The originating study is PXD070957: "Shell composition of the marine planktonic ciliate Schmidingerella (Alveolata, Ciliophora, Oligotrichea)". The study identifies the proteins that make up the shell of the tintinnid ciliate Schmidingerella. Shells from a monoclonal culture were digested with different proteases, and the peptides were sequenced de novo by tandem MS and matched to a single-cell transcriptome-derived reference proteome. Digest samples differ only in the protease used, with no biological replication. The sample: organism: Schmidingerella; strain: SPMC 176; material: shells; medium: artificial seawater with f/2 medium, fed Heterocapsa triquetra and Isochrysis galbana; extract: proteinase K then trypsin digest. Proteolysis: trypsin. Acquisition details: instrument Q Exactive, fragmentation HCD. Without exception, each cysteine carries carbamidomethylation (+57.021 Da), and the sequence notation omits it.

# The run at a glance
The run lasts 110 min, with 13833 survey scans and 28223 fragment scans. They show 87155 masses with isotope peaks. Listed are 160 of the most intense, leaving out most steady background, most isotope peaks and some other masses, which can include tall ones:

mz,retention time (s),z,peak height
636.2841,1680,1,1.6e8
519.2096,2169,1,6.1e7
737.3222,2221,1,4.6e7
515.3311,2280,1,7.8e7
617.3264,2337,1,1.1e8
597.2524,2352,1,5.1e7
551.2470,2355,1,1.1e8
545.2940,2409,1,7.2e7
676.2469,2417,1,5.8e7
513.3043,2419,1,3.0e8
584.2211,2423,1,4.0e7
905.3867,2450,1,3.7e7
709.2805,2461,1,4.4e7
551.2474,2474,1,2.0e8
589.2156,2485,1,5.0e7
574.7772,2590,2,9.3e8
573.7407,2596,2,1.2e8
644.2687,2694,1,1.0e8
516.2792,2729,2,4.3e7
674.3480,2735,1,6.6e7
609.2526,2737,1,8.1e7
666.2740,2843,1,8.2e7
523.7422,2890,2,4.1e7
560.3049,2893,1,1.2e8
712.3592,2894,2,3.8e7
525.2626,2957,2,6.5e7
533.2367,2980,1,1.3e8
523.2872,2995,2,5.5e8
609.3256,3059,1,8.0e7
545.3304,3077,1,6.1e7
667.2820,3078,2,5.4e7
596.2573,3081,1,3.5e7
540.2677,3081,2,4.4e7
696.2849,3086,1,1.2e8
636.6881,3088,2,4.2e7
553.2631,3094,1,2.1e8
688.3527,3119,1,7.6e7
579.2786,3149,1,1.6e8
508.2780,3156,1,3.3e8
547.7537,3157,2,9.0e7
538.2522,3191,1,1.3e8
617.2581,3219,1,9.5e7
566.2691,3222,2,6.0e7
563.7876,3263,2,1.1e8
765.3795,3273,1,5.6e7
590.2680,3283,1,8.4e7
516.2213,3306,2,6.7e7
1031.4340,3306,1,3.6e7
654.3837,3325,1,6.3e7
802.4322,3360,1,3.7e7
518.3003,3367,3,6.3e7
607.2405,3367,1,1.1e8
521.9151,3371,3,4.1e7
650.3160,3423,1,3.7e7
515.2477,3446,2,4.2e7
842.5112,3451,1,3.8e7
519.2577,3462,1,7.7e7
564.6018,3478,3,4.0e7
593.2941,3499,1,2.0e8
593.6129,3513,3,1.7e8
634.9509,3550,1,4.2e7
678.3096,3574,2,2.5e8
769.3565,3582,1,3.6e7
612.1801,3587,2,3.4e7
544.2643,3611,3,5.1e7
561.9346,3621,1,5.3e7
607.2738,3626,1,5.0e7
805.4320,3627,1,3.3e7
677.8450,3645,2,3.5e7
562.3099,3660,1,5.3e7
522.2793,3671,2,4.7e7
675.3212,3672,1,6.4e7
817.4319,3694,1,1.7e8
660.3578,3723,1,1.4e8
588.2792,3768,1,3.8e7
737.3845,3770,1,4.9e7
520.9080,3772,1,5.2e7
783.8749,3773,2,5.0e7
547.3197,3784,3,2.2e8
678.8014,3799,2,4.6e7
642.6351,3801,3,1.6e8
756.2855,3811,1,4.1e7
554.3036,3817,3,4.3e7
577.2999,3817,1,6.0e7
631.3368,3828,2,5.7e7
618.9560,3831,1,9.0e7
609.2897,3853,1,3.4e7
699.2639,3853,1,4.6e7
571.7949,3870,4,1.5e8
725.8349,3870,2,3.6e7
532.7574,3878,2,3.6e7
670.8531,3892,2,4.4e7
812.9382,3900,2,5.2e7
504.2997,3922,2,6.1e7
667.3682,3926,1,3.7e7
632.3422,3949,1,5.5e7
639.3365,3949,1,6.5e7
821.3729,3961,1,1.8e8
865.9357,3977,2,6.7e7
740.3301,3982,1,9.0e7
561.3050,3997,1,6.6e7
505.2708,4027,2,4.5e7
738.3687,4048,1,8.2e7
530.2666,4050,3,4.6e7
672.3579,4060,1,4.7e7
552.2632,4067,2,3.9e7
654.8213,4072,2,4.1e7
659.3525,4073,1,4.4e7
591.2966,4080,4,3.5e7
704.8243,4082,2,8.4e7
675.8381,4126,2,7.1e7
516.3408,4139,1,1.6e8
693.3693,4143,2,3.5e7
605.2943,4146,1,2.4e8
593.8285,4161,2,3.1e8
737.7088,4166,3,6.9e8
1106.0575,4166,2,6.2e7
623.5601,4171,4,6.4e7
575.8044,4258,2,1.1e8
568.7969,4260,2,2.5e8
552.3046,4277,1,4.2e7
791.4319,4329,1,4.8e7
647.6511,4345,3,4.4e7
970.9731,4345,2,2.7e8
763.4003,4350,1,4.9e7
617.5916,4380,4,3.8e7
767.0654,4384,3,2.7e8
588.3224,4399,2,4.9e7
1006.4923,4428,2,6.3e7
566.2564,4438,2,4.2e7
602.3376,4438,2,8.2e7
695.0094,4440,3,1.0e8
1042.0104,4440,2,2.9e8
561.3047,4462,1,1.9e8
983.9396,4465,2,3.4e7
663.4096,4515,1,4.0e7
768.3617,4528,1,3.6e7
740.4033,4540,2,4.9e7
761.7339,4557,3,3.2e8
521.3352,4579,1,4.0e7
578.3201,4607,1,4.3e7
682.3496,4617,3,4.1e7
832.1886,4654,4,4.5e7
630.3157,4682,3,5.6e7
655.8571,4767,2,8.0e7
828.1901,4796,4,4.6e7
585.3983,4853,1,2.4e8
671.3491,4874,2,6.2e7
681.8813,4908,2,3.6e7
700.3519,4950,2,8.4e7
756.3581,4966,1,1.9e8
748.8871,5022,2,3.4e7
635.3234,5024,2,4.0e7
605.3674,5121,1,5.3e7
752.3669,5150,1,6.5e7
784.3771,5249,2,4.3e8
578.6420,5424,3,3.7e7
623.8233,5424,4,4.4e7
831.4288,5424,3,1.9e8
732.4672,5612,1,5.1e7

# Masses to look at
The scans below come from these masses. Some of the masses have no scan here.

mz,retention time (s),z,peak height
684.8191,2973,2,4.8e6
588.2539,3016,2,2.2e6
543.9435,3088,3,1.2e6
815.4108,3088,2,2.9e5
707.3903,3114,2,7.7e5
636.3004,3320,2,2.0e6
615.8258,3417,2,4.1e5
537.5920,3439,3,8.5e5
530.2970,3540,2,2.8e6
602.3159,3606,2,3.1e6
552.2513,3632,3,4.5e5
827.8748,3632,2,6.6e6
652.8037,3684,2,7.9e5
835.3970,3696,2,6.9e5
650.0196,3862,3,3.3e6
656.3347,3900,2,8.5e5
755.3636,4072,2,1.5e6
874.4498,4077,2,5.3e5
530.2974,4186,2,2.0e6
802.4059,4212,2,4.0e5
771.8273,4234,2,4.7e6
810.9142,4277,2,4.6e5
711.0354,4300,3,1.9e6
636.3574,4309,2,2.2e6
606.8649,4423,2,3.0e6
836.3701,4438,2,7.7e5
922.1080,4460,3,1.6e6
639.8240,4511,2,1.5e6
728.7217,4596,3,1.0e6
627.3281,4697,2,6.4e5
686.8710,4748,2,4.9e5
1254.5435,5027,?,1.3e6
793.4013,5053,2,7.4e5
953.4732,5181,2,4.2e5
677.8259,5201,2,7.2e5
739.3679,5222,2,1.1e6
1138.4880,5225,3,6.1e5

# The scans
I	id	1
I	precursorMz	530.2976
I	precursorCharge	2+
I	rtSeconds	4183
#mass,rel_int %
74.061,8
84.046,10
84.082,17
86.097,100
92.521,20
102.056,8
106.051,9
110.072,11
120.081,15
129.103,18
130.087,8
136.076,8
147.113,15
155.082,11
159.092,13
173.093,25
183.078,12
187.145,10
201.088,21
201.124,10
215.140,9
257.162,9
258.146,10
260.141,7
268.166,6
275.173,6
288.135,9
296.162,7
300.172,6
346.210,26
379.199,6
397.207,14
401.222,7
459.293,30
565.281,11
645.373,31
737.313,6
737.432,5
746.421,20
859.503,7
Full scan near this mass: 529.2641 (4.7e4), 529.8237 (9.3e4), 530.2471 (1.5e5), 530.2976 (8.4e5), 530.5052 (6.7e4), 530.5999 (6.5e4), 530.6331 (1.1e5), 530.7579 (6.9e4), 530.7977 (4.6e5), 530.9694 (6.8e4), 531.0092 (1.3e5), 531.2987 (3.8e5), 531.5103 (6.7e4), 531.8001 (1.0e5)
Likeliest peptide: EALTWLAQK 0.99
Fragment assignments: 147.113 [y1]; 275.173 [y2]; 346.210 [y3]; 459.293 [y4]; 645.373 [y5]; 746.421 [y6]; 859.503 [y7]; 201.088 [b2]; 129.103 [y1-H2O]; 130.087 [y1-NH3]; 257.162 [y2-H2O]; 258.146 [y2-NH3]; 183.078 [b2-H2O]; 296.162 [b3-H2O]; 397.207 [b4-H2O]; 102.056 [a1]; 173.093 [a2]; 187.145 [internal LT-CO]; 215.140 [internal LT]; 260.141 [internal TW-CO]; 288.135 [internal TW]; 300.172 [internal WL]; 401.222 [internal LTW]; 74.061 [imm. T]; 84.046 [imm. E-H2O]; 84.082 [imm. K-NH3]; 86.097 [imm. L/I]; 159.092 [imm. W]

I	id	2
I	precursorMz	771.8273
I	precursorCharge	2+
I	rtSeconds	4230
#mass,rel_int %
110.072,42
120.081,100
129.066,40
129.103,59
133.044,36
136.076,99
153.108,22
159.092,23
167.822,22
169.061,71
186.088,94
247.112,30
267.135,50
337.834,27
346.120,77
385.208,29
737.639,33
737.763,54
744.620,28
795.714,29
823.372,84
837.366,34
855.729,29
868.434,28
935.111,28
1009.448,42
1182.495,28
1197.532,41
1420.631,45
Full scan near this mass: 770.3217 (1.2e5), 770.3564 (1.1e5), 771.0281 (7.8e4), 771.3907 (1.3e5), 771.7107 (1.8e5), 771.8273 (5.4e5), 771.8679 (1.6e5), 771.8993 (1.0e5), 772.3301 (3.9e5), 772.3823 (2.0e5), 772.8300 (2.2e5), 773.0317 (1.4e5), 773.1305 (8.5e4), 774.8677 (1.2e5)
Likeliest peptide: GQCSTWGAGHFSTF 0.90
Fragment assignments: 267.135 [y2]; 823.372 [y8]; 1009.448 [y9]; 1197.532 [y11]; 186.088 [b2]; 346.120 [b3]; 169.061 [b2-NH3]; 129.066 [internal GA]; 110.072 [imm. H]; 120.081 [imm. F]; 133.044 [imm. C(cam)]; 159.092 [imm. W]

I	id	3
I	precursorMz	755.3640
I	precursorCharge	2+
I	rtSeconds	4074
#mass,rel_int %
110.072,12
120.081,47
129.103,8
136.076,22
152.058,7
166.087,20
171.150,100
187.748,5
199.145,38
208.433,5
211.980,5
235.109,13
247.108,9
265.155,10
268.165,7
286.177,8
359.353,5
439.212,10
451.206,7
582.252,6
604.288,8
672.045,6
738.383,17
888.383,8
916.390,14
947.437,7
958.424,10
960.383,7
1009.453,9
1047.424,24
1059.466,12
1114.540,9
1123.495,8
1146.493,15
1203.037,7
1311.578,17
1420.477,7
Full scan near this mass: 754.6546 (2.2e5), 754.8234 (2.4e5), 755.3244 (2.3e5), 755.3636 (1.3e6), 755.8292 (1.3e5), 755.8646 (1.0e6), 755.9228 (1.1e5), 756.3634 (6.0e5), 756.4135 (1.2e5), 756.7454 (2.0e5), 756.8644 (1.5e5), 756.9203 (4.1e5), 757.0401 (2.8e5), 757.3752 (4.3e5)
Likeliest peptide: VVSTNYNQHAMVF 0.99
Fragment assignments: 166.087 [y1]; 265.155 [y2]; 604.288 [y5]; 1009.453 [y8]; 1123.495 [y9]; 1311.578 [y11]; 199.145 [b2]; 286.177 [b3]; 1114.540 [b10]; 268.165 [b3-H2O]; 171.150 [a2]; 439.212 [internal HAMV]; 451.206 [internal NQHA]; 110.072 [imm. H]; 120.081 [imm. F]; 136.076 [imm. Y]

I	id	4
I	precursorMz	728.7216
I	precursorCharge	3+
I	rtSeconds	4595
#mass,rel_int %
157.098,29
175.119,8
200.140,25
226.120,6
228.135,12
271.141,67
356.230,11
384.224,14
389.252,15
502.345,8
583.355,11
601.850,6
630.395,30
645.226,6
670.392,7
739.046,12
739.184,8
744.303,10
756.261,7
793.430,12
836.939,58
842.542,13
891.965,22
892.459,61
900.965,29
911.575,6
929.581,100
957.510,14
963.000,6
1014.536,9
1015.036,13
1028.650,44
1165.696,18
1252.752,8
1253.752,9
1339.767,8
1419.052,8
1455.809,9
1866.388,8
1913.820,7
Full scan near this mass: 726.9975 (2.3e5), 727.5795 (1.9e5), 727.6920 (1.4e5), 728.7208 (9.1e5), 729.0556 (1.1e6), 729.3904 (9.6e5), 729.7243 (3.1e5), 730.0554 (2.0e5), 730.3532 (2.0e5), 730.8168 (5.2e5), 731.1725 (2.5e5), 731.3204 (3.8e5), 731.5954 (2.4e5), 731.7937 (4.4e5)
Likeliest peptide: GVNLQSMDSSHVSLVQLTLR 0.99
Fragment assignments: 175.119 [y1]; 389.252 [y3]; 630.395 [y5]; 842.542 [y7]; 929.581 [y8]; 1028.650 [y9]; 1165.696 [y10]; 583.355 [y10++]; 1252.752 [y11]; 1339.767 [y12]; 670.392 [y12++]; 793.430 [y14++]; 836.939 [y15++]; 900.965 [y16++]; 957.510 [y17++]; 1014.536 [y18++]; 157.098 [b2]; 271.141 [b3]; 384.224 [b4]; 356.230 [y6-H2O++]; 911.575 [y8-H2O]; 891.965 [y16-H2O++]; 892.459 [y16-NH3++]; 200.140 [internal NL-CO]; 228.135 [internal NL]; 1015.036 [y18++ M+1]; 1253.752 [y11 M+1]

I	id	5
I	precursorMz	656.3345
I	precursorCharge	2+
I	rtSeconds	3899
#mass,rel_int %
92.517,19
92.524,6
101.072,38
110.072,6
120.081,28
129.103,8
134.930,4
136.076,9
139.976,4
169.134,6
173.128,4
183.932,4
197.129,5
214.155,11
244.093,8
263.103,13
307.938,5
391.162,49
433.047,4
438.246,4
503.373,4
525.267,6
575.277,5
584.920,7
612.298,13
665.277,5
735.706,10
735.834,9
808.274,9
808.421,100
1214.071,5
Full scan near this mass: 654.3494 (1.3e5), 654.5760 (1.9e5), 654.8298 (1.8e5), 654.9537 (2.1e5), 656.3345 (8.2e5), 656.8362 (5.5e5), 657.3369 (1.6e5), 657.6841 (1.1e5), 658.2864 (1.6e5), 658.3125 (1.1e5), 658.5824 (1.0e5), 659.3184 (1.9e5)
Likeliest peptide: FDQIPVSSGFSK 0.90
Fragment assignments: 525.267 [y5]; 612.298 [y6]; 808.421 [y8]; 263.103 [b2]; 391.162 [b3]; 129.103 [y1-H2O]; 169.134 [internal PV-CO]; 197.129 [internal PV]; 244.093 [internal DQ]; 101.072 [imm. Q]; 120.081 [imm. F]

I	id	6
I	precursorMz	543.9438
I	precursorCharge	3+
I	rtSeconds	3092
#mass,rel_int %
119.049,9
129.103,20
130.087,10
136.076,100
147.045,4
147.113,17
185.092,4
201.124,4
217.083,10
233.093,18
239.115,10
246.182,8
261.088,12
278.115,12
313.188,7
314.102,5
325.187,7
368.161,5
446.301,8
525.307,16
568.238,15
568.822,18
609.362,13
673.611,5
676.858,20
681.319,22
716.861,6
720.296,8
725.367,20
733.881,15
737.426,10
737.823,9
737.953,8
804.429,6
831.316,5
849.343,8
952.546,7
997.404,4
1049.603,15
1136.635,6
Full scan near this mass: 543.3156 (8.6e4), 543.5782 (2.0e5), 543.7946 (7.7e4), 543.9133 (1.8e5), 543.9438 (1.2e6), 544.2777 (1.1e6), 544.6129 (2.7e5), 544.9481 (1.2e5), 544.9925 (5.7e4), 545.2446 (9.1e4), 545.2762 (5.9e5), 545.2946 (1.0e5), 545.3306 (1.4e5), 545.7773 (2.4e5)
Likeliest peptide: YNSESPSKQYSLVK 0.99
Fragment assignments: 147.113 [y1]; 246.182 [y2]; 446.301 [y4]; 609.362 [y5]; 737.426 [y6]; 952.546 [y8]; 1049.603 [y9]; 525.307 [y9++]; 1136.635 [y10]; 568.822 [y10++]; 676.858 [y12++]; 733.881 [y13++]; 278.115 [b2]; 129.103 [y1-H2O]; 130.087 [y1-NH3]; 725.367 [y13-NH3++]; 261.088 [b2-NH3]; 185.092 [internal SP]; 201.124 [internal SL]; 217.083 [internal SE]; 313.188 [internal PSK]; 136.076 [imm. Y]

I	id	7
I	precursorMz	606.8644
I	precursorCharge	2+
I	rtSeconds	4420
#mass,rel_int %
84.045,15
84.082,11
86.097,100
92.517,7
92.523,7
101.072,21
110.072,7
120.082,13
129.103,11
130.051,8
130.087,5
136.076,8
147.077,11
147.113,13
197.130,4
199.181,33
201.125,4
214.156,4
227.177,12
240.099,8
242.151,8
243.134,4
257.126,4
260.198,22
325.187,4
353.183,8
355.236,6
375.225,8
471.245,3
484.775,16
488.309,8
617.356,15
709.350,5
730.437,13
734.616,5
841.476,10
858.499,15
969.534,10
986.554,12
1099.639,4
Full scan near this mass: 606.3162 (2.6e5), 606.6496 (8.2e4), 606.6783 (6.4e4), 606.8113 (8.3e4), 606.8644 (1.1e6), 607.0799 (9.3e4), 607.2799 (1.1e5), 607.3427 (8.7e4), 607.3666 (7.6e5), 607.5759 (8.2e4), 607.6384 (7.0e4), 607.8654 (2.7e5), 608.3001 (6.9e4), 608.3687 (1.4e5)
Likeliest peptide: ILQQIELDLK 0.50; else ILQQLEIDLK 0.50
Fragment assignments for the leading candidate: 147.113 [y1]; 260.198 [y2]; 375.225 [y3]; 488.309 [y4]; 617.356 [y5]; 730.437 [y6]; 858.499 [y7]; 986.554 [y8]; 1099.639 [y9]; 227.177 [b2]; 355.236 [b3]; 129.103 [y1-H2O]; 130.087 [y1-NH3]; 841.476 [y7-NH3]; 969.534 [y8-NH3]; 484.775 [y8-H2O++]; 199.181 [a2]; 214.156 [internal LQ-CO]; 242.151 [internal LQ]; 243.134 [internal IE]; 257.126 [internal QQ]; 471.245 [internal IELD]; 84.045 [imm. E-H2O]; 84.082 [imm. K-NH3]; 86.097 [imm. L/I]; 101.072 [imm. Q]

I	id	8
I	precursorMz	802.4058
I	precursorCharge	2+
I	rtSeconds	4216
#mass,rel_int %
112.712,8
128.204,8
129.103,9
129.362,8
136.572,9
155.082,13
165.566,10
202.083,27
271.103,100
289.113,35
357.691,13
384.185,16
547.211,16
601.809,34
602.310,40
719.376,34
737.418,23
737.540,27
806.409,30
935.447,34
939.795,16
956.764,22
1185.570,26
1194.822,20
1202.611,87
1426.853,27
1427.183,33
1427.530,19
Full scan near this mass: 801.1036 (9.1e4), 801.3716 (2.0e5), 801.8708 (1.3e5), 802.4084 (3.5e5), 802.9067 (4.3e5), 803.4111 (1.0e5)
Likeliest peptide: SNSIPGIESPFEQAK 0.90
Fragment assignments: 719.376 [y6]; 806.409 [y7]; 935.447 [y8]; 1202.611 [y11]; 601.809 [y11++]; 202.083 [b2]; 289.113 [b3]; 129.103 [y1-H2O]; 271.103 [b3-H2O]; 384.185 [b4-H2O]; 155.082 [internal PG]; 602.310 [y11++ M+1]

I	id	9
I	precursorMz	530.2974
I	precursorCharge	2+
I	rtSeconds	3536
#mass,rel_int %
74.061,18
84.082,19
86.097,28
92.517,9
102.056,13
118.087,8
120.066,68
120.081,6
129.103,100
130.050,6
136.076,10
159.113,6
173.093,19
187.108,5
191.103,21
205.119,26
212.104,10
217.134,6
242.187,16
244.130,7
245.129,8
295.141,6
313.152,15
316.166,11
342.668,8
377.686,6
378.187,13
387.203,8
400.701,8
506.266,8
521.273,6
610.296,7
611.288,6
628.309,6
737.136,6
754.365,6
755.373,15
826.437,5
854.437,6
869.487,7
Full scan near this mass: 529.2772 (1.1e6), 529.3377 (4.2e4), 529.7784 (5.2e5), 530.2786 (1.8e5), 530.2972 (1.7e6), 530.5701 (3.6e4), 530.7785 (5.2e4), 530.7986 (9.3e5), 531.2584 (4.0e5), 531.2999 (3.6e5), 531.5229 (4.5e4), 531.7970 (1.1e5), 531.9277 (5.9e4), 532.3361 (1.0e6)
Likeliest peptide: LKPNTPFAAT 0.75; else none of these 0.25
Fragment assignments: 120.066 [y1]; 191.103 [y2]; 506.266 [y5]; 242.187 [b2]; 869.487 [b8]; 102.056 [y1-H2O]; 173.093 [y2-H2O]; 244.130 [y3-H2O]; 295.141 [internal PNT-H2O]; 313.152 [internal PNT]; 316.166 [internal PFA]; 387.203 [internal PFAA]; 628.309 [internal PNTPFA]; 74.061 [imm. T]; 84.082 [imm. K-NH3]; 86.097 [imm. L/I]; 120.081 [imm. F]

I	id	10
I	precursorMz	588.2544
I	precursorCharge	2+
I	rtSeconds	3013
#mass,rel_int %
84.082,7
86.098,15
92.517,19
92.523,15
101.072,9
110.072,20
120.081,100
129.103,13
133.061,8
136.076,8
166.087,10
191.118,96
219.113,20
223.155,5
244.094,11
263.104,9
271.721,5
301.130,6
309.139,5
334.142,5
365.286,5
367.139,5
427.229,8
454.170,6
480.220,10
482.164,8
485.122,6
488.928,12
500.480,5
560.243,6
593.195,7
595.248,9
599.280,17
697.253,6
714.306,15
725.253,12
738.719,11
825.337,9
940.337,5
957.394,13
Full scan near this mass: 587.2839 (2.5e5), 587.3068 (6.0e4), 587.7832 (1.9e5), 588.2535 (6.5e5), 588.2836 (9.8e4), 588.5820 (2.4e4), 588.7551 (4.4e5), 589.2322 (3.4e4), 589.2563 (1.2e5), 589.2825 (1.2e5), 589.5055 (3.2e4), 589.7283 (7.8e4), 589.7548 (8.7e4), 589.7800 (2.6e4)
Likeliest peptide: AFDQDGDGHIT 0.99
Fragment assignments: 427.229 [y4]; 599.280 [y6]; 714.306 [y7]; 957.394 [y9]; 219.113 [b2]; 334.142 [b3]; 825.337 [y8-NH3]; 191.118 [a2]; 244.094 [internal DQ]; 263.104 [internal FD]; 367.139 [internal GDGH]; 86.098 [imm. L/I]; 101.072 [imm. Q]; 110.072 [imm. H]; 120.081 [imm. F]

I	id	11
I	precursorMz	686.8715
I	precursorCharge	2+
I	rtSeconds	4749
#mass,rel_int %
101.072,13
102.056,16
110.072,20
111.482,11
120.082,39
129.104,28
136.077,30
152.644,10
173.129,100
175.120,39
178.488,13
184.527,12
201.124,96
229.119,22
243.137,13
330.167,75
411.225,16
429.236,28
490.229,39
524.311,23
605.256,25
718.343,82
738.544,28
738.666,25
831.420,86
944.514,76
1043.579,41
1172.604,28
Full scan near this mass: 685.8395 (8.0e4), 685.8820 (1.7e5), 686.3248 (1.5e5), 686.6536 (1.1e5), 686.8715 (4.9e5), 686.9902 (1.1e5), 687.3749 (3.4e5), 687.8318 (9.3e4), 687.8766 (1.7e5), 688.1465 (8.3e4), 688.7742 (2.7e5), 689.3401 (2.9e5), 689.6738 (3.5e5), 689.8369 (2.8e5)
Likeliest peptide: TLDVLILDEADR 0.99
Fragment assignments: 175.120 [y1]; 490.229 [y4]; 605.256 [y5]; 718.343 [y6]; 831.420 [y7]; 944.514 [y8]; 1043.579 [y9]; 330.167 [b3]; 429.236 [b4]; 411.225 [b4-H2O]; 524.311 [b5-H2O]; 201.124 [internal LD-CO]; 229.119 [internal LD]; 102.056 [imm. E]

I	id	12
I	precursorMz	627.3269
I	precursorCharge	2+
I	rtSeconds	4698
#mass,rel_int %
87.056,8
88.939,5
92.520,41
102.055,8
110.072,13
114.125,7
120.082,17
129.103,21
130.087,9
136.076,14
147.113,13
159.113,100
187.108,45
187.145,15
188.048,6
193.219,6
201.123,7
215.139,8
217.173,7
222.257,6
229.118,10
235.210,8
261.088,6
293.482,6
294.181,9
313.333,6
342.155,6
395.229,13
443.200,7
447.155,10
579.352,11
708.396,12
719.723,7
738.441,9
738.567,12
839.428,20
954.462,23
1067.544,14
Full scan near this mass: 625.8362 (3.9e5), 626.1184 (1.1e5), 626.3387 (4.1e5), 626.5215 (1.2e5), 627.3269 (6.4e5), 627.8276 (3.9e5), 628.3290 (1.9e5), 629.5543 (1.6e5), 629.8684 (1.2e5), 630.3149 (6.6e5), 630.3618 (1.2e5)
Likeliest peptide: SVLDMEAITFK 0.99
Fragment assignments: 147.113 [y1]; 294.181 [y2]; 395.229 [y3]; 579.352 [y5]; 708.396 [y6]; 839.428 [y7]; 954.462 [y8]; 1067.544 [y9]; 187.108 [b2]; 129.103 [y1-H2O]; 130.087 [y1-NH3]; 159.113 [a2]; 187.145 [internal IT-CO]; 201.123 [internal LD-CO]; 215.139 [internal IT]; 229.118 [internal LD]; 447.155 [internal DMEA]; 102.055 [imm. E]; 120.082 [imm. F]

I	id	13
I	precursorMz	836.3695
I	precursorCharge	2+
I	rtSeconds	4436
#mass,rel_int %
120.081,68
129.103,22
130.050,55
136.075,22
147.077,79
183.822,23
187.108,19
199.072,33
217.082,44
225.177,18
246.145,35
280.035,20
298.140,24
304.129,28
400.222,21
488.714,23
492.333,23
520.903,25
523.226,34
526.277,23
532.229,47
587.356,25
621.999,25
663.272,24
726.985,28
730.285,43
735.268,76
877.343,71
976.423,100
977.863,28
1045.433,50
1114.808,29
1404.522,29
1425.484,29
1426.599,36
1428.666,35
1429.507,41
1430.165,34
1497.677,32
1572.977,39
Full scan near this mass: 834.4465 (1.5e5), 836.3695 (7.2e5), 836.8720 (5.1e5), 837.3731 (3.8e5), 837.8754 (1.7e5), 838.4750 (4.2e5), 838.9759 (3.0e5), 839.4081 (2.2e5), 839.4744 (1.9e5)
Likeliest peptide: HGFESGDFVSFSEVQ 0.90
Fragment assignments: 147.077 [y1]; 246.145 [y2]; 730.285 [b7]; 877.343 [b8]; 976.423 [b9]; 488.714 [b9++]; 532.229 [b10++]; 1426.599 [b13]; 130.050 [y1-NH3]; 1045.433 [b10-H2O]; 523.226 [b10-H2O++]; 187.108 [internal VS]; 199.072 [internal ES-H2O]; 217.082 [internal ES]; 120.081 [imm. F]

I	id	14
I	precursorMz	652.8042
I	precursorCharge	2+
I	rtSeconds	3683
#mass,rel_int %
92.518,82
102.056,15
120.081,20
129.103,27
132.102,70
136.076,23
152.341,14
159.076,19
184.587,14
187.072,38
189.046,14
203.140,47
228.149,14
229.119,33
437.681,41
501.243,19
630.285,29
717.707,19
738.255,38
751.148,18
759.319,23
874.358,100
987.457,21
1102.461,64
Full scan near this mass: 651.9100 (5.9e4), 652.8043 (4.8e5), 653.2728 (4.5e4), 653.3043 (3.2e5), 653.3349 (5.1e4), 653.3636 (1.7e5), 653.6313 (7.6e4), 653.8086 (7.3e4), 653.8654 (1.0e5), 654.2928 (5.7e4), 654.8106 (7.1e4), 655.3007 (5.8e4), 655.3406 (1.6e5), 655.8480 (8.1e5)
Likeliest peptide: AREGSEEDLDAL 0.99
Fragment assignments: 132.102 [y1]; 203.140 [y2]; 228.149 [b2]; 501.243 [b5]; 630.285 [b6]; 759.319 [b7]; 874.358 [b8]; 437.681 [b8++]; 1102.461 [b10]; 159.076 [internal EG-CO]; 187.072 [internal EG]; 229.119 [internal DL]; 102.056 [imm. E]

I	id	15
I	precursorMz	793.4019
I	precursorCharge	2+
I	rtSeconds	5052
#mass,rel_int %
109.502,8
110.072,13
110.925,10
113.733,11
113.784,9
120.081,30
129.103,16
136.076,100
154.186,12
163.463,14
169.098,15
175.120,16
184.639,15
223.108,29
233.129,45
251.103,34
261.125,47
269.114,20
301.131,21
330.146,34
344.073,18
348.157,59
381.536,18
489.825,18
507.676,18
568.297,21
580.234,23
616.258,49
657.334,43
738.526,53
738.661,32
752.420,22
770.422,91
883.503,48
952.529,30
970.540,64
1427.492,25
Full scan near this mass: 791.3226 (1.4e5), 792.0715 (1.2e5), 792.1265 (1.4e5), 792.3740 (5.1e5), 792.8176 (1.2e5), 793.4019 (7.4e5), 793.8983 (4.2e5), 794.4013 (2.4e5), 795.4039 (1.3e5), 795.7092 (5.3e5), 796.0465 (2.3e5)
Likeliest peptide: HYTIAALLSPYSYS 0.90
Fragment assignments: 269.114 [y2]; 616.258 [y5]; 301.131 [b2]; 657.334 [b6]; 770.422 [b7]; 883.503 [b8]; 970.540 [b9]; 251.103 [y2-H2O]; 752.420 [b7-H2O]; 952.529 [b9-H2O]; 233.129 [internal PY-CO]; 261.125 [internal PY]; 330.146 [internal SPY-H2O]; 348.157 [internal SPY]; 110.072 [imm. H]; 136.076 [imm. Y]

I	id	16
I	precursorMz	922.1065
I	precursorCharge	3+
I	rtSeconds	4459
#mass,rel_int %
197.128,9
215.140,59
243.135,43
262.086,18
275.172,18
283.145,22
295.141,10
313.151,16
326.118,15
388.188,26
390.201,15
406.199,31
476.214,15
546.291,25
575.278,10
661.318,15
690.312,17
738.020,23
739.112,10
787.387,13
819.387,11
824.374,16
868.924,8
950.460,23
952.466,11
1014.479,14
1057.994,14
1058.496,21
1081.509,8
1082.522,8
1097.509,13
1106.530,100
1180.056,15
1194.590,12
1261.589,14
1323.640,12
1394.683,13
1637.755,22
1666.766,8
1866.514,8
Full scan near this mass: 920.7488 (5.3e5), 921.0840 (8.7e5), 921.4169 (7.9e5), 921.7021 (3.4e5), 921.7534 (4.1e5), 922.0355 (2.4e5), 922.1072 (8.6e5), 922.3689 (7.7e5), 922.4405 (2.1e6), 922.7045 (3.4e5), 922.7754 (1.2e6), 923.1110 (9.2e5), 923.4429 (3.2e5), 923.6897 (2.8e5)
Likeliest peptide: EIYFPSQYVDQAELEKYDGVDAGK 0.99
Fragment assignments: 275.172 [y3]; 390.201 [y4]; 546.291 [y6]; 661.318 [y7]; 824.374 [y8]; 952.466 [y9]; 1081.509 [y10]; 1194.590 [y11]; 1323.640 [y12]; 1394.683 [y13]; 1637.755 [y15]; 819.387 [y15++]; 868.924 [y16++]; 950.460 [y17++]; 1014.479 [y18++]; 1057.994 [y19++]; 1106.530 [y20++]; 1180.056 [y21++]; 1261.589 [y22++]; 243.135 [b2]; 406.199 [b3]; 1097.509 [y20-H2O++]; 388.188 [b3-H2O]; 1666.766 [b14-NH3]; 215.140 [a2]; 295.141 [internal PSQ-H2O]; 313.151 [internal PSQ]; 476.214 [internal PSQY]; 690.312 [internal PSQYVD]; 1058.496 [y19++ M+1]

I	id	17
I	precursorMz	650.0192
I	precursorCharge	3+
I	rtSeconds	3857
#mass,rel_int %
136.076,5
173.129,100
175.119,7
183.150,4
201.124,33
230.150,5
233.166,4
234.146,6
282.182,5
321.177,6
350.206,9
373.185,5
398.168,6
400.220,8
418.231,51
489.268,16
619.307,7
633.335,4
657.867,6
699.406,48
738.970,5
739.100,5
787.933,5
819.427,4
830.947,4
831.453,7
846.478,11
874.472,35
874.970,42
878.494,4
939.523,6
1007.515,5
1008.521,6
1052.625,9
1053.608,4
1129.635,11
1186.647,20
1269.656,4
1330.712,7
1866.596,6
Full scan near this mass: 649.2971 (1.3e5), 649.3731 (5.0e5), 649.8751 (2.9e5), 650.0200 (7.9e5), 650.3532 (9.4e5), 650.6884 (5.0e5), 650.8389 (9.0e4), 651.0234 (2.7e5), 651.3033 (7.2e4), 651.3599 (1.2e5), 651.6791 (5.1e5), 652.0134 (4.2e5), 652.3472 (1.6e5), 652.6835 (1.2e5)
Likeliest peptide: TVSSASTKGPSVFPLAPSSK 0.99
Fragment assignments: 234.146 [y2]; 321.177 [y3]; 418.231 [y4]; 489.268 [y5]; 699.406 [y7]; 350.206 [y7++]; 846.478 [y8]; 1129.635 [y11]; 1186.647 [y12]; 657.867 [y13++]; 830.947 [y17++]; 874.472 [y18++]; 201.124 [b2]; 819.427 [b9]; 400.220 [y4-H2O]; 373.185 [b8-NH3++]; 173.129 [a2]; 230.150 [internal TK]; 282.182 [internal PLA]; 831.453 [y17++ M+1]; 874.970 [y18++ M+1]

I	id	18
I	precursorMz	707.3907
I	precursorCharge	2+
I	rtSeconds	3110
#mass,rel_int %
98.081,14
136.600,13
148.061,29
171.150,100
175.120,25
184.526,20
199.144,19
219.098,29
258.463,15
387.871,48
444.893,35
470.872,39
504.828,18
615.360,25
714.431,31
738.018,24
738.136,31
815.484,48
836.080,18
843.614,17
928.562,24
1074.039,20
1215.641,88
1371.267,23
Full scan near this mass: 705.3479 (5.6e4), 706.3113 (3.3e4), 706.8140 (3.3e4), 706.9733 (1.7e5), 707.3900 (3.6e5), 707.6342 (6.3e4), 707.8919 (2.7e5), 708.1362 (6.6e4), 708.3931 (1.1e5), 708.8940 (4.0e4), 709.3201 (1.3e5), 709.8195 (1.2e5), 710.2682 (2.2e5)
Likeliest peptide: VVGDDLTVTNPKR 0.99
Fragment assignments: 175.120 [y1]; 615.360 [y5]; 714.431 [y6]; 815.484 [y7]; 928.562 [y8]; 1215.641 [y11]; 199.144 [b2]; 171.150 [a2]

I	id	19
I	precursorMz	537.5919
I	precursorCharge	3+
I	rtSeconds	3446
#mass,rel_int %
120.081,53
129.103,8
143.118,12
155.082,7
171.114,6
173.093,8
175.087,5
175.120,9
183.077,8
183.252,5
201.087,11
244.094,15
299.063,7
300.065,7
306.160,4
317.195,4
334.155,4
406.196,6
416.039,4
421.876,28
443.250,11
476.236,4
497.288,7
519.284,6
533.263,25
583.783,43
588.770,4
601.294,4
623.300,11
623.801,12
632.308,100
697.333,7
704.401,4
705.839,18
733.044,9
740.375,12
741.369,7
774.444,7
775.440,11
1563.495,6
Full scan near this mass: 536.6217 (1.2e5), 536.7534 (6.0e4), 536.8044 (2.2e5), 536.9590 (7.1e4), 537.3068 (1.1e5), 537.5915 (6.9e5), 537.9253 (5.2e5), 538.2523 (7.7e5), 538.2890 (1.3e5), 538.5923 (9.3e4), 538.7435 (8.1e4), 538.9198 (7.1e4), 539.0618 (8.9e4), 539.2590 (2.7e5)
Likeliest peptide: EAFPTNFRDSEAAR 0.99
Fragment assignments: 175.120 [y1]; 317.195 [y3]; 533.263 [y5]; 476.236 [y8++]; 583.783 [y10++]; 632.308 [y11++]; 421.876 [y11+++]; 705.839 [y12++]; 741.369 [y13++]; 201.087 [b2]; 623.300 [y11-H2O++]; 623.801 [y11-NH3++]; 697.333 [y12-NH3++]; 183.077 [b2-H2O]; 173.093 [a2]; 120.081 [imm. F]

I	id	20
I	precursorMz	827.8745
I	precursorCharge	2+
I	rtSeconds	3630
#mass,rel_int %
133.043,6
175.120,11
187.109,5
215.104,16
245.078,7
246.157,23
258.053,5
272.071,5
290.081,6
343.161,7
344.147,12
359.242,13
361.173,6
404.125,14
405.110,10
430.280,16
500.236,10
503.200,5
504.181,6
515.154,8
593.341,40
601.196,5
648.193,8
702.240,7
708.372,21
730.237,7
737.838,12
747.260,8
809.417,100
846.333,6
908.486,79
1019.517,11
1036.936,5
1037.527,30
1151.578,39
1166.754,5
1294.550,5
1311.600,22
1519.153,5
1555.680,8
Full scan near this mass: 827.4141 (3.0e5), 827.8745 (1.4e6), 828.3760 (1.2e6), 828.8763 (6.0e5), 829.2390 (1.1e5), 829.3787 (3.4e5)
Likeliest peptide: VDECNEVTDYAIAR 0.99
Fragment assignments: 175.120 [y1]; 246.157 [y2]; 359.242 [y3]; 430.280 [y4]; 593.341 [y5]; 708.372 [y6]; 809.417 [y7]; 908.486 [y8]; 1037.527 [y9]; 1151.578 [y10]; 1311.600 [y11]; 1555.680 [y13]; 215.104 [b2]; 344.147 [b3]; 504.181 [b4]; 747.260 [b6]; 846.333 [b7]; 1019.517 [y9-H2O]; 601.196 [b5-NH3]; 730.237 [b6-NH3]; 187.109 [a2]; 245.078 [internal DE]; 272.071 [internal EC-H2O]; 290.081 [internal EC]; 343.161 [internal NEV]; 404.125 [internal ECN]; 405.110 [internal DEC]; 133.043 [imm. C(cam)]

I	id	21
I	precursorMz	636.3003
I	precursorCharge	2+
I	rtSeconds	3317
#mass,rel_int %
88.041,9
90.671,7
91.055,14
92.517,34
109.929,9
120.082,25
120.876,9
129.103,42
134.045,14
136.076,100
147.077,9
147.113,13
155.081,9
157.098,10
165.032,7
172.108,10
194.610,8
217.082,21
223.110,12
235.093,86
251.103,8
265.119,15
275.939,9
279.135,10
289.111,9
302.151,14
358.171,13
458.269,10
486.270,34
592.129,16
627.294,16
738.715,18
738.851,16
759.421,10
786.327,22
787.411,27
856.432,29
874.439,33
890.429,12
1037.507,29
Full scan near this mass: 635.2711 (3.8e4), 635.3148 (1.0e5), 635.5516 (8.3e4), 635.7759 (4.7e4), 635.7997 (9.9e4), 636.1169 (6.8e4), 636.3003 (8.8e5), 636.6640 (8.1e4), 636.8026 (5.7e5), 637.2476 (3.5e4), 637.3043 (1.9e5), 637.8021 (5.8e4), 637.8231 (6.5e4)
Likeliest peptide: KTGQAPGFSYTD 0.90
Fragment assignments: 134.045 [y1]; 235.093 [y2]; 786.327 [y7]; 486.270 [b5]; 787.411 [b8]; 874.439 [b9]; 1037.507 [b10]; 217.082 [y2-H2O]; 856.432 [b9-H2O]; 759.421 [a8]; 627.294 [precursor-H2O++]; 155.081 [internal PG]; 223.110 [internal SY-CO]; 251.103 [internal SY]; 265.119 [internal YT]; 302.151 [internal PGF]; 358.171 [internal TGQA]; 88.041 [imm. D]; 120.082 [imm. F]; 136.076 [imm. Y]

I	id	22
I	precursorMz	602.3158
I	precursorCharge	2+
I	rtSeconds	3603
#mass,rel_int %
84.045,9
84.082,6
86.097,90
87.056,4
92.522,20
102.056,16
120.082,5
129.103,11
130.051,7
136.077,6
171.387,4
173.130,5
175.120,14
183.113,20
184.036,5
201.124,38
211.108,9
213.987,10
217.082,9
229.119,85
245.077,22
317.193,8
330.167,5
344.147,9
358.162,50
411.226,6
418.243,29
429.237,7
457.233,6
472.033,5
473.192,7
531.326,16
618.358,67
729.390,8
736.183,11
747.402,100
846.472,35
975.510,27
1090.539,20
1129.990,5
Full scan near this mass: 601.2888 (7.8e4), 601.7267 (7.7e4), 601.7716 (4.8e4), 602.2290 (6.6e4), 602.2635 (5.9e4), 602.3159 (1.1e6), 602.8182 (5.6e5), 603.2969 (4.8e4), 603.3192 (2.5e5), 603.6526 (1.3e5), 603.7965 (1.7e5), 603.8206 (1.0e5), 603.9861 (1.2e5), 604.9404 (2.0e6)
Likeliest peptide: IDEVESLTAAR 0.99
Fragment assignments: 175.120 [y1]; 317.193 [y3]; 418.243 [y4]; 531.326 [y5]; 618.358 [y6]; 747.402 [y7]; 846.472 [y8]; 975.510 [y9]; 1090.539 [y10]; 229.119 [b2]; 358.162 [b3]; 457.233 [b4]; 729.390 [y7-H2O]; 211.108 [b2-H2O]; 201.124 [a2]; 330.167 [a3]; 429.237 [a4]; 217.082 [internal ES]; 245.077 [internal DE]; 344.147 [internal DEV]; 473.192 [internal DEVE]; 84.045 [imm. E-H2O]; 86.097 [imm. L/I]; 102.056 [imm. E]

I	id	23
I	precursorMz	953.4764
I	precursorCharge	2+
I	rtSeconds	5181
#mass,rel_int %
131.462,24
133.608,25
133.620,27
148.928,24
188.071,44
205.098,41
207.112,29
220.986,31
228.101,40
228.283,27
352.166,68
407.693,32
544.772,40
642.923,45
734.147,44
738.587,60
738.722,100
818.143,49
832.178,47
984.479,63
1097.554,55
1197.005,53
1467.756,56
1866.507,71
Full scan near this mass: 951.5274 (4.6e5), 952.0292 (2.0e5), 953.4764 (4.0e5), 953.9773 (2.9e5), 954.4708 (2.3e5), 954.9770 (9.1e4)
Likeliest peptide: LDRDPASGTALQEISFW 0.90
Fragment assignments: 205.098 [y1]; 352.166 [y2]; 984.479 [b10]; 1097.554 [b11]; 1467.756 [b14]

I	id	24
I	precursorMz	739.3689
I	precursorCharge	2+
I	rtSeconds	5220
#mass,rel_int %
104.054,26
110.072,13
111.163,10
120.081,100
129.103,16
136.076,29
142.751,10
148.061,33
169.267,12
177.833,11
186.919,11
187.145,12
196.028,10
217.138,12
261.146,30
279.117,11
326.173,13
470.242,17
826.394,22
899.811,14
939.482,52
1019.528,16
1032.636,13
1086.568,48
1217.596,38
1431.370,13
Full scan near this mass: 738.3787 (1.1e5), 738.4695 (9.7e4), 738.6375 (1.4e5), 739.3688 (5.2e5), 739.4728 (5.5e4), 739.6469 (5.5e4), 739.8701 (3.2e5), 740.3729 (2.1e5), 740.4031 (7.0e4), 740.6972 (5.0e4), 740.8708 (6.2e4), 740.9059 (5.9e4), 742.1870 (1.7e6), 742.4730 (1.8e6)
Likeliest peptide: KQDEPIDLFMIE 0.85; else none of these 0.15
Fragment assignments: 148.061 [y1]; 261.146 [y2]; 826.394 [b7]; 939.482 [b8]; 470.242 [b8++]; 1217.596 [b10]; 279.117 [internal FM]; 326.173 [internal PID]; 104.054 [imm. M]; 120.081 [imm. F]

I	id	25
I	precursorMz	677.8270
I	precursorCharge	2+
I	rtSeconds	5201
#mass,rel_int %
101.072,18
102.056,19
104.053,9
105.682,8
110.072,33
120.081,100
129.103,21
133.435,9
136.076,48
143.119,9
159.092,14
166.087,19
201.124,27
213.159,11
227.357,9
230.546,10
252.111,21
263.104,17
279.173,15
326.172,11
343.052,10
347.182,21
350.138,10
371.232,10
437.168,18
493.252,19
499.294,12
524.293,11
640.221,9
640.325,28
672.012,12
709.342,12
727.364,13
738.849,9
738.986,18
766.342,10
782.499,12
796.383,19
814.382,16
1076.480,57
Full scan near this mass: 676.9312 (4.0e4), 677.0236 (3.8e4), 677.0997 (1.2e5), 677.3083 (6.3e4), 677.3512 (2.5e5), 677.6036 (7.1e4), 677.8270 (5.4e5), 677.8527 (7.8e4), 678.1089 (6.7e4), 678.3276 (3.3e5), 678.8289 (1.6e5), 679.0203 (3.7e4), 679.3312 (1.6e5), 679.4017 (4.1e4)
Likeliest peptide: HNIQFSSFDIF 0.99
Fragment assignments: 166.087 [y1]; 279.173 [y2]; 252.111 [b2]; 493.252 [b4]; 640.325 [b5]; 727.364 [b6]; 814.382 [b7]; 1076.480 [b9]; 347.182 [b3-H2O]; 709.342 [b6-H2O]; 796.383 [b7-H2O]; 263.104 [internal FD]; 350.138 [internal SFD]; 437.168 [internal SSFD]; 101.072 [imm. Q]; 110.072 [imm. H]; 120.081 [imm. F]

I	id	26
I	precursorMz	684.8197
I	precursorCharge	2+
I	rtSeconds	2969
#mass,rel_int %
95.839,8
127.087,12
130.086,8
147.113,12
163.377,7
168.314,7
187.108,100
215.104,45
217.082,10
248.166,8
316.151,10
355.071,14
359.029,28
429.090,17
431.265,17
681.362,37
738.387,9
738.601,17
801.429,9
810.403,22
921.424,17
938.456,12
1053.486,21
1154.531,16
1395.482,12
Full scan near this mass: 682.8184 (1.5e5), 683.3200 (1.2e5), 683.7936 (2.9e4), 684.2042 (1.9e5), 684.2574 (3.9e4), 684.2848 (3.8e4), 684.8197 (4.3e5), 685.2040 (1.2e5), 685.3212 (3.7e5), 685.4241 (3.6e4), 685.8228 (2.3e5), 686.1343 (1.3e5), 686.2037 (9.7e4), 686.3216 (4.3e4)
Likeliest peptide: DVTDQESYANVK 0.99
Fragment assignments: 147.113 [y1]; 431.265 [y4]; 681.362 [y6]; 810.403 [y7]; 938.456 [y8]; 1053.486 [y9]; 1154.531 [y10]; 215.104 [b2]; 316.151 [b3]; 130.086 [y1-NH3]; 921.424 [y8-NH3]; 187.108 [a2]; 217.082 [internal TD]

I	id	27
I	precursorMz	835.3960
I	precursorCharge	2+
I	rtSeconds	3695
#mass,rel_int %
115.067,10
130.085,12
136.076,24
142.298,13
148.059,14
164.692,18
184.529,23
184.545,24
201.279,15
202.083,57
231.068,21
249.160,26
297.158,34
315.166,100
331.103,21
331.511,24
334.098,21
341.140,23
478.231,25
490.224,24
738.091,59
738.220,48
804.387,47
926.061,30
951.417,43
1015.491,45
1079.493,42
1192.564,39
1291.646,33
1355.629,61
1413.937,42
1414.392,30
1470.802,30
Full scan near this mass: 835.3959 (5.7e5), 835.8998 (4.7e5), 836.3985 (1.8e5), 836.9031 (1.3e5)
Likeliest peptide: NSLYLQM[Oxidation]NSLRAED 0.99
Fragment assignments: 490.224 [y4]; 804.387 [y7]; 951.417 [y8]; 1192.564 [y10]; 1355.629 [y11]; 202.083 [b2]; 315.166 [b3]; 478.231 [b4]; 297.158 [b3-H2O]; 136.076 [imm. Y]

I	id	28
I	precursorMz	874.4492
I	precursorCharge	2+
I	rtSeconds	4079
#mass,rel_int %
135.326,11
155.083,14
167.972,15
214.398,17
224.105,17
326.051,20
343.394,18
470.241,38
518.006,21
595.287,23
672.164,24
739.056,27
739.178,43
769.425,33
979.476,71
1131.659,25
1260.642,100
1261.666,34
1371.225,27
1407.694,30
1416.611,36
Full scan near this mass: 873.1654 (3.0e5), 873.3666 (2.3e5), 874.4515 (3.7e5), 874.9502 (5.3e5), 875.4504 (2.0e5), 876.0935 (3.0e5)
Likeliest peptide: GPSVFPLAPSSKSTSGGTA 0.60; else none of these 0.40
Fragment assignments: 979.476 [y11]; 1260.642 [y14]; 1407.694 [y15]; 155.083 [b2]; 769.425 [b8]; 224.105 [b3-H2O]; 470.241 [b5-H2O]

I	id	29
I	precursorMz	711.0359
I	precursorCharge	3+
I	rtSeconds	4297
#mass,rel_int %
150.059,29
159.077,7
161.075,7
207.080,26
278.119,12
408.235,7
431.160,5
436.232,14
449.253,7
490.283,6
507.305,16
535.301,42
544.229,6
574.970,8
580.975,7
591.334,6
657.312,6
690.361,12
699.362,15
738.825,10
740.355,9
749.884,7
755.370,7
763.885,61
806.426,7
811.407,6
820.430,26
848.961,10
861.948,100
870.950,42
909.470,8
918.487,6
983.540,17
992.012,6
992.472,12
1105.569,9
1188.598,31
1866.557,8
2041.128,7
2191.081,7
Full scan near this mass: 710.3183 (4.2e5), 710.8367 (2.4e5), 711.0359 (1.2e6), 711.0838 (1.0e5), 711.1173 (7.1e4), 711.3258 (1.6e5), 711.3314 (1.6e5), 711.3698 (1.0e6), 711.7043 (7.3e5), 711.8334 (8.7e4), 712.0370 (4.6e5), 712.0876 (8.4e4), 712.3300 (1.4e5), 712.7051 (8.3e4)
Likeliest peptide: LGQHVPTLHPTSEELTIAGM 0.99
Fragment assignments: 150.059 [y1]; 207.080 [y2]; 278.119 [y3]; 436.232 [b4]; 535.301 [b5]; 983.540 [b9]; 591.334 [b11++]; 699.362 [b13++]; 763.885 [b14++]; 820.430 [b15++]; 870.950 [b16++]; 690.361 [b13-H2O++]; 755.370 [b14-NH3++]; 861.948 [b16-H2O++]; 918.487 [b17-H2O++]; 408.235 [a4]; 507.305 [a5]; 449.253 [internal PTLH]; 544.229 [internal PTSEE]; 657.312 [internal PTSEEL]

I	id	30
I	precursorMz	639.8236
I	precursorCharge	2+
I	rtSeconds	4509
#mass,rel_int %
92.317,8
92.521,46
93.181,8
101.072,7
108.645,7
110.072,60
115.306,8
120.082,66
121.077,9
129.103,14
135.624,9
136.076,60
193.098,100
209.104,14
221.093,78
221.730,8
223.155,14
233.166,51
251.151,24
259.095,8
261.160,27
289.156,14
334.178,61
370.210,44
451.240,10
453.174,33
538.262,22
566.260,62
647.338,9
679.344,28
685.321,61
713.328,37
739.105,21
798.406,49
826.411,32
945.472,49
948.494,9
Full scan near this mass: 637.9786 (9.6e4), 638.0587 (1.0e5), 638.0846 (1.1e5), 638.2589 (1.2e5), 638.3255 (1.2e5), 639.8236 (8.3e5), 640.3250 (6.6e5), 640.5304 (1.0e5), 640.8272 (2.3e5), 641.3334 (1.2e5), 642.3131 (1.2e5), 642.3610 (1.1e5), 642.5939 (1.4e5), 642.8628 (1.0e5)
Likeliest peptide: GYIFIDEAHIT 0.99
Fragment assignments: 370.210 [y3]; 685.321 [y6]; 798.406 [y7]; 945.472 [y8]; 221.093 [b2]; 334.178 [b3]; 193.098 [a2]; 209.104 [internal AH]; 223.155 [internal HI-CO]; 233.166 [internal IF-CO]; 251.151 [internal HI]; 261.160 [internal IF]; 453.174 [internal DEAH]; 110.072 [imm. H]; 120.082 [imm. F]; 136.076 [imm. Y]

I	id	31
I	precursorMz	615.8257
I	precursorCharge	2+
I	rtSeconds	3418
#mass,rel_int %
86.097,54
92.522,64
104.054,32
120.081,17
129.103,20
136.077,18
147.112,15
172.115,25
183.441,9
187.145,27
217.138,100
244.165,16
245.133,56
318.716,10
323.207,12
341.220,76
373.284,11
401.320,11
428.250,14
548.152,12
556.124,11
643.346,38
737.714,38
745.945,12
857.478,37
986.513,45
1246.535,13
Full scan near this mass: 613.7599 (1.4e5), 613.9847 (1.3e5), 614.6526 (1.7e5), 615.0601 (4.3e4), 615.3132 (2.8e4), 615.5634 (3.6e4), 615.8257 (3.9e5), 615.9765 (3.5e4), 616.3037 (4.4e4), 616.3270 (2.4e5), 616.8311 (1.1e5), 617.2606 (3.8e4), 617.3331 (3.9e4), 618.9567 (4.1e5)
Likeliest peptide: MLETLSQSPPK 0.99
Fragment assignments: 147.112 [y1]; 244.165 [y2]; 341.220 [y3]; 428.250 [y4]; 643.346 [y6]; 857.478 [y8]; 986.513 [y9]; 245.133 [b2]; 129.103 [y1-H2O]; 323.207 [y3-H2O]; 217.138 [a2]; 86.097 [imm. L/I]; 104.054 [imm. M]

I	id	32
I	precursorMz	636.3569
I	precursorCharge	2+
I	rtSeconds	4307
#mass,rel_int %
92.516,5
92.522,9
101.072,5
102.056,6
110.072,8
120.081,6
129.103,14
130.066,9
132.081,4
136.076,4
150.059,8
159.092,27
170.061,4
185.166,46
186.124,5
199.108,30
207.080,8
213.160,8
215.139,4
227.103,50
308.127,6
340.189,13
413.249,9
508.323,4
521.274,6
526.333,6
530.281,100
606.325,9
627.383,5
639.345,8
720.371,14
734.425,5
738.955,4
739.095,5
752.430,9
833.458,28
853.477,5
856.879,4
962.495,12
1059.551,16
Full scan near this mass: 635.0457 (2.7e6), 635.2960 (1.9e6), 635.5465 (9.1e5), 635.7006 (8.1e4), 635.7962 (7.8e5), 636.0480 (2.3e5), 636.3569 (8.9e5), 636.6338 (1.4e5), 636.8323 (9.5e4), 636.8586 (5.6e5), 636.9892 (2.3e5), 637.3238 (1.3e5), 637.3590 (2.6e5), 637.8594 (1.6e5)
Likeliest peptide: VIPELNGKLTGM 0.90; else VIPELNGKITGM 0.10
Fragment assignments for the leading candidate: 150.059 [y1]; 207.080 [y2]; 308.127 [y3]; 606.325 [y6]; 720.371 [y7]; 833.458 [y8]; 962.495 [y9]; 1059.551 [y10]; 530.281 [y10++]; 213.160 [b2]; 521.274 [y10-H2O++]; 185.166 [a2]; 186.124 [internal GK]; 199.108 [internal PE-CO]; 215.139 [internal LT]; 227.103 [internal PE]; 340.189 [internal IPE]; 413.249 [internal LNGK]; 639.345 [internal PELNGK]; 102.056 [imm. E]

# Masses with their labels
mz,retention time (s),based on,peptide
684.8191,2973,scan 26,DVTDQESYANVK
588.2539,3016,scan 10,AFDQDGDGHIT
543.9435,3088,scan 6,YNSESPSKQYSLVK
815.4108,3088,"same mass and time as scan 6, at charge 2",YNSESPSKQYSLVK
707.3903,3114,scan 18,VVGDDLTVTNPKR
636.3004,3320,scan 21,KTGQAPGFSYTD
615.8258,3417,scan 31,MLETLSQSPPK
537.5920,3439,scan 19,EAFPTNFRDSEAAR
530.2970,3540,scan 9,LKPNTPFAAT (uncertain)
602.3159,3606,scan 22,IDEVESLTAAR
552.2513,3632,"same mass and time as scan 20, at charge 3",VDECNEVTDYAIAR
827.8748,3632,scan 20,VDECNEVTDYAIAR
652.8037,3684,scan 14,AREGSEEDLDAL
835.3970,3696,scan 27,NSLYLQM[Oxidation]NSLRAED
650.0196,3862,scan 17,TVSSASTKGPSVFPLAPSSK
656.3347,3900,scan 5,FDQIPVSSGFSK
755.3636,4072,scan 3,VVSTNYNQHAMVF
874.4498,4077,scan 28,GPSVFPLAPSSKSTSGGTA (uncertain)
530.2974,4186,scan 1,EALTWLAQK
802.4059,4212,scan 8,SNSIPGIESPFEQAK
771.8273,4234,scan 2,GQCSTWGAGHFSTF
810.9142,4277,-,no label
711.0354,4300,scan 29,LGQHVPTLHPTSEELTIAGM
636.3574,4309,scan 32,VIPELNGKLTGM
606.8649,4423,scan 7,ILQQIELDLK (I or L uncertain)
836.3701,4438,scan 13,HGFESGDFVSFSEVQ
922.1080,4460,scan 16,EIYFPSQYVDQAELEKYDGVDAGK
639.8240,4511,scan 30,GYIFIDEAHIT
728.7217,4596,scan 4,GVNLQSMDSSHVSLVQLTLR
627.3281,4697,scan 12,SVLDMEAITFK
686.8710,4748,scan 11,TLDVLILDEADR
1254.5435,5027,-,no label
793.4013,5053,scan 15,HYTIAALLSPYSYS
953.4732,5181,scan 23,LDRDPASGTALQEISFW
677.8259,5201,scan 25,HNIQFSSFDIF
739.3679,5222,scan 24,KQDEPIDLFMIE
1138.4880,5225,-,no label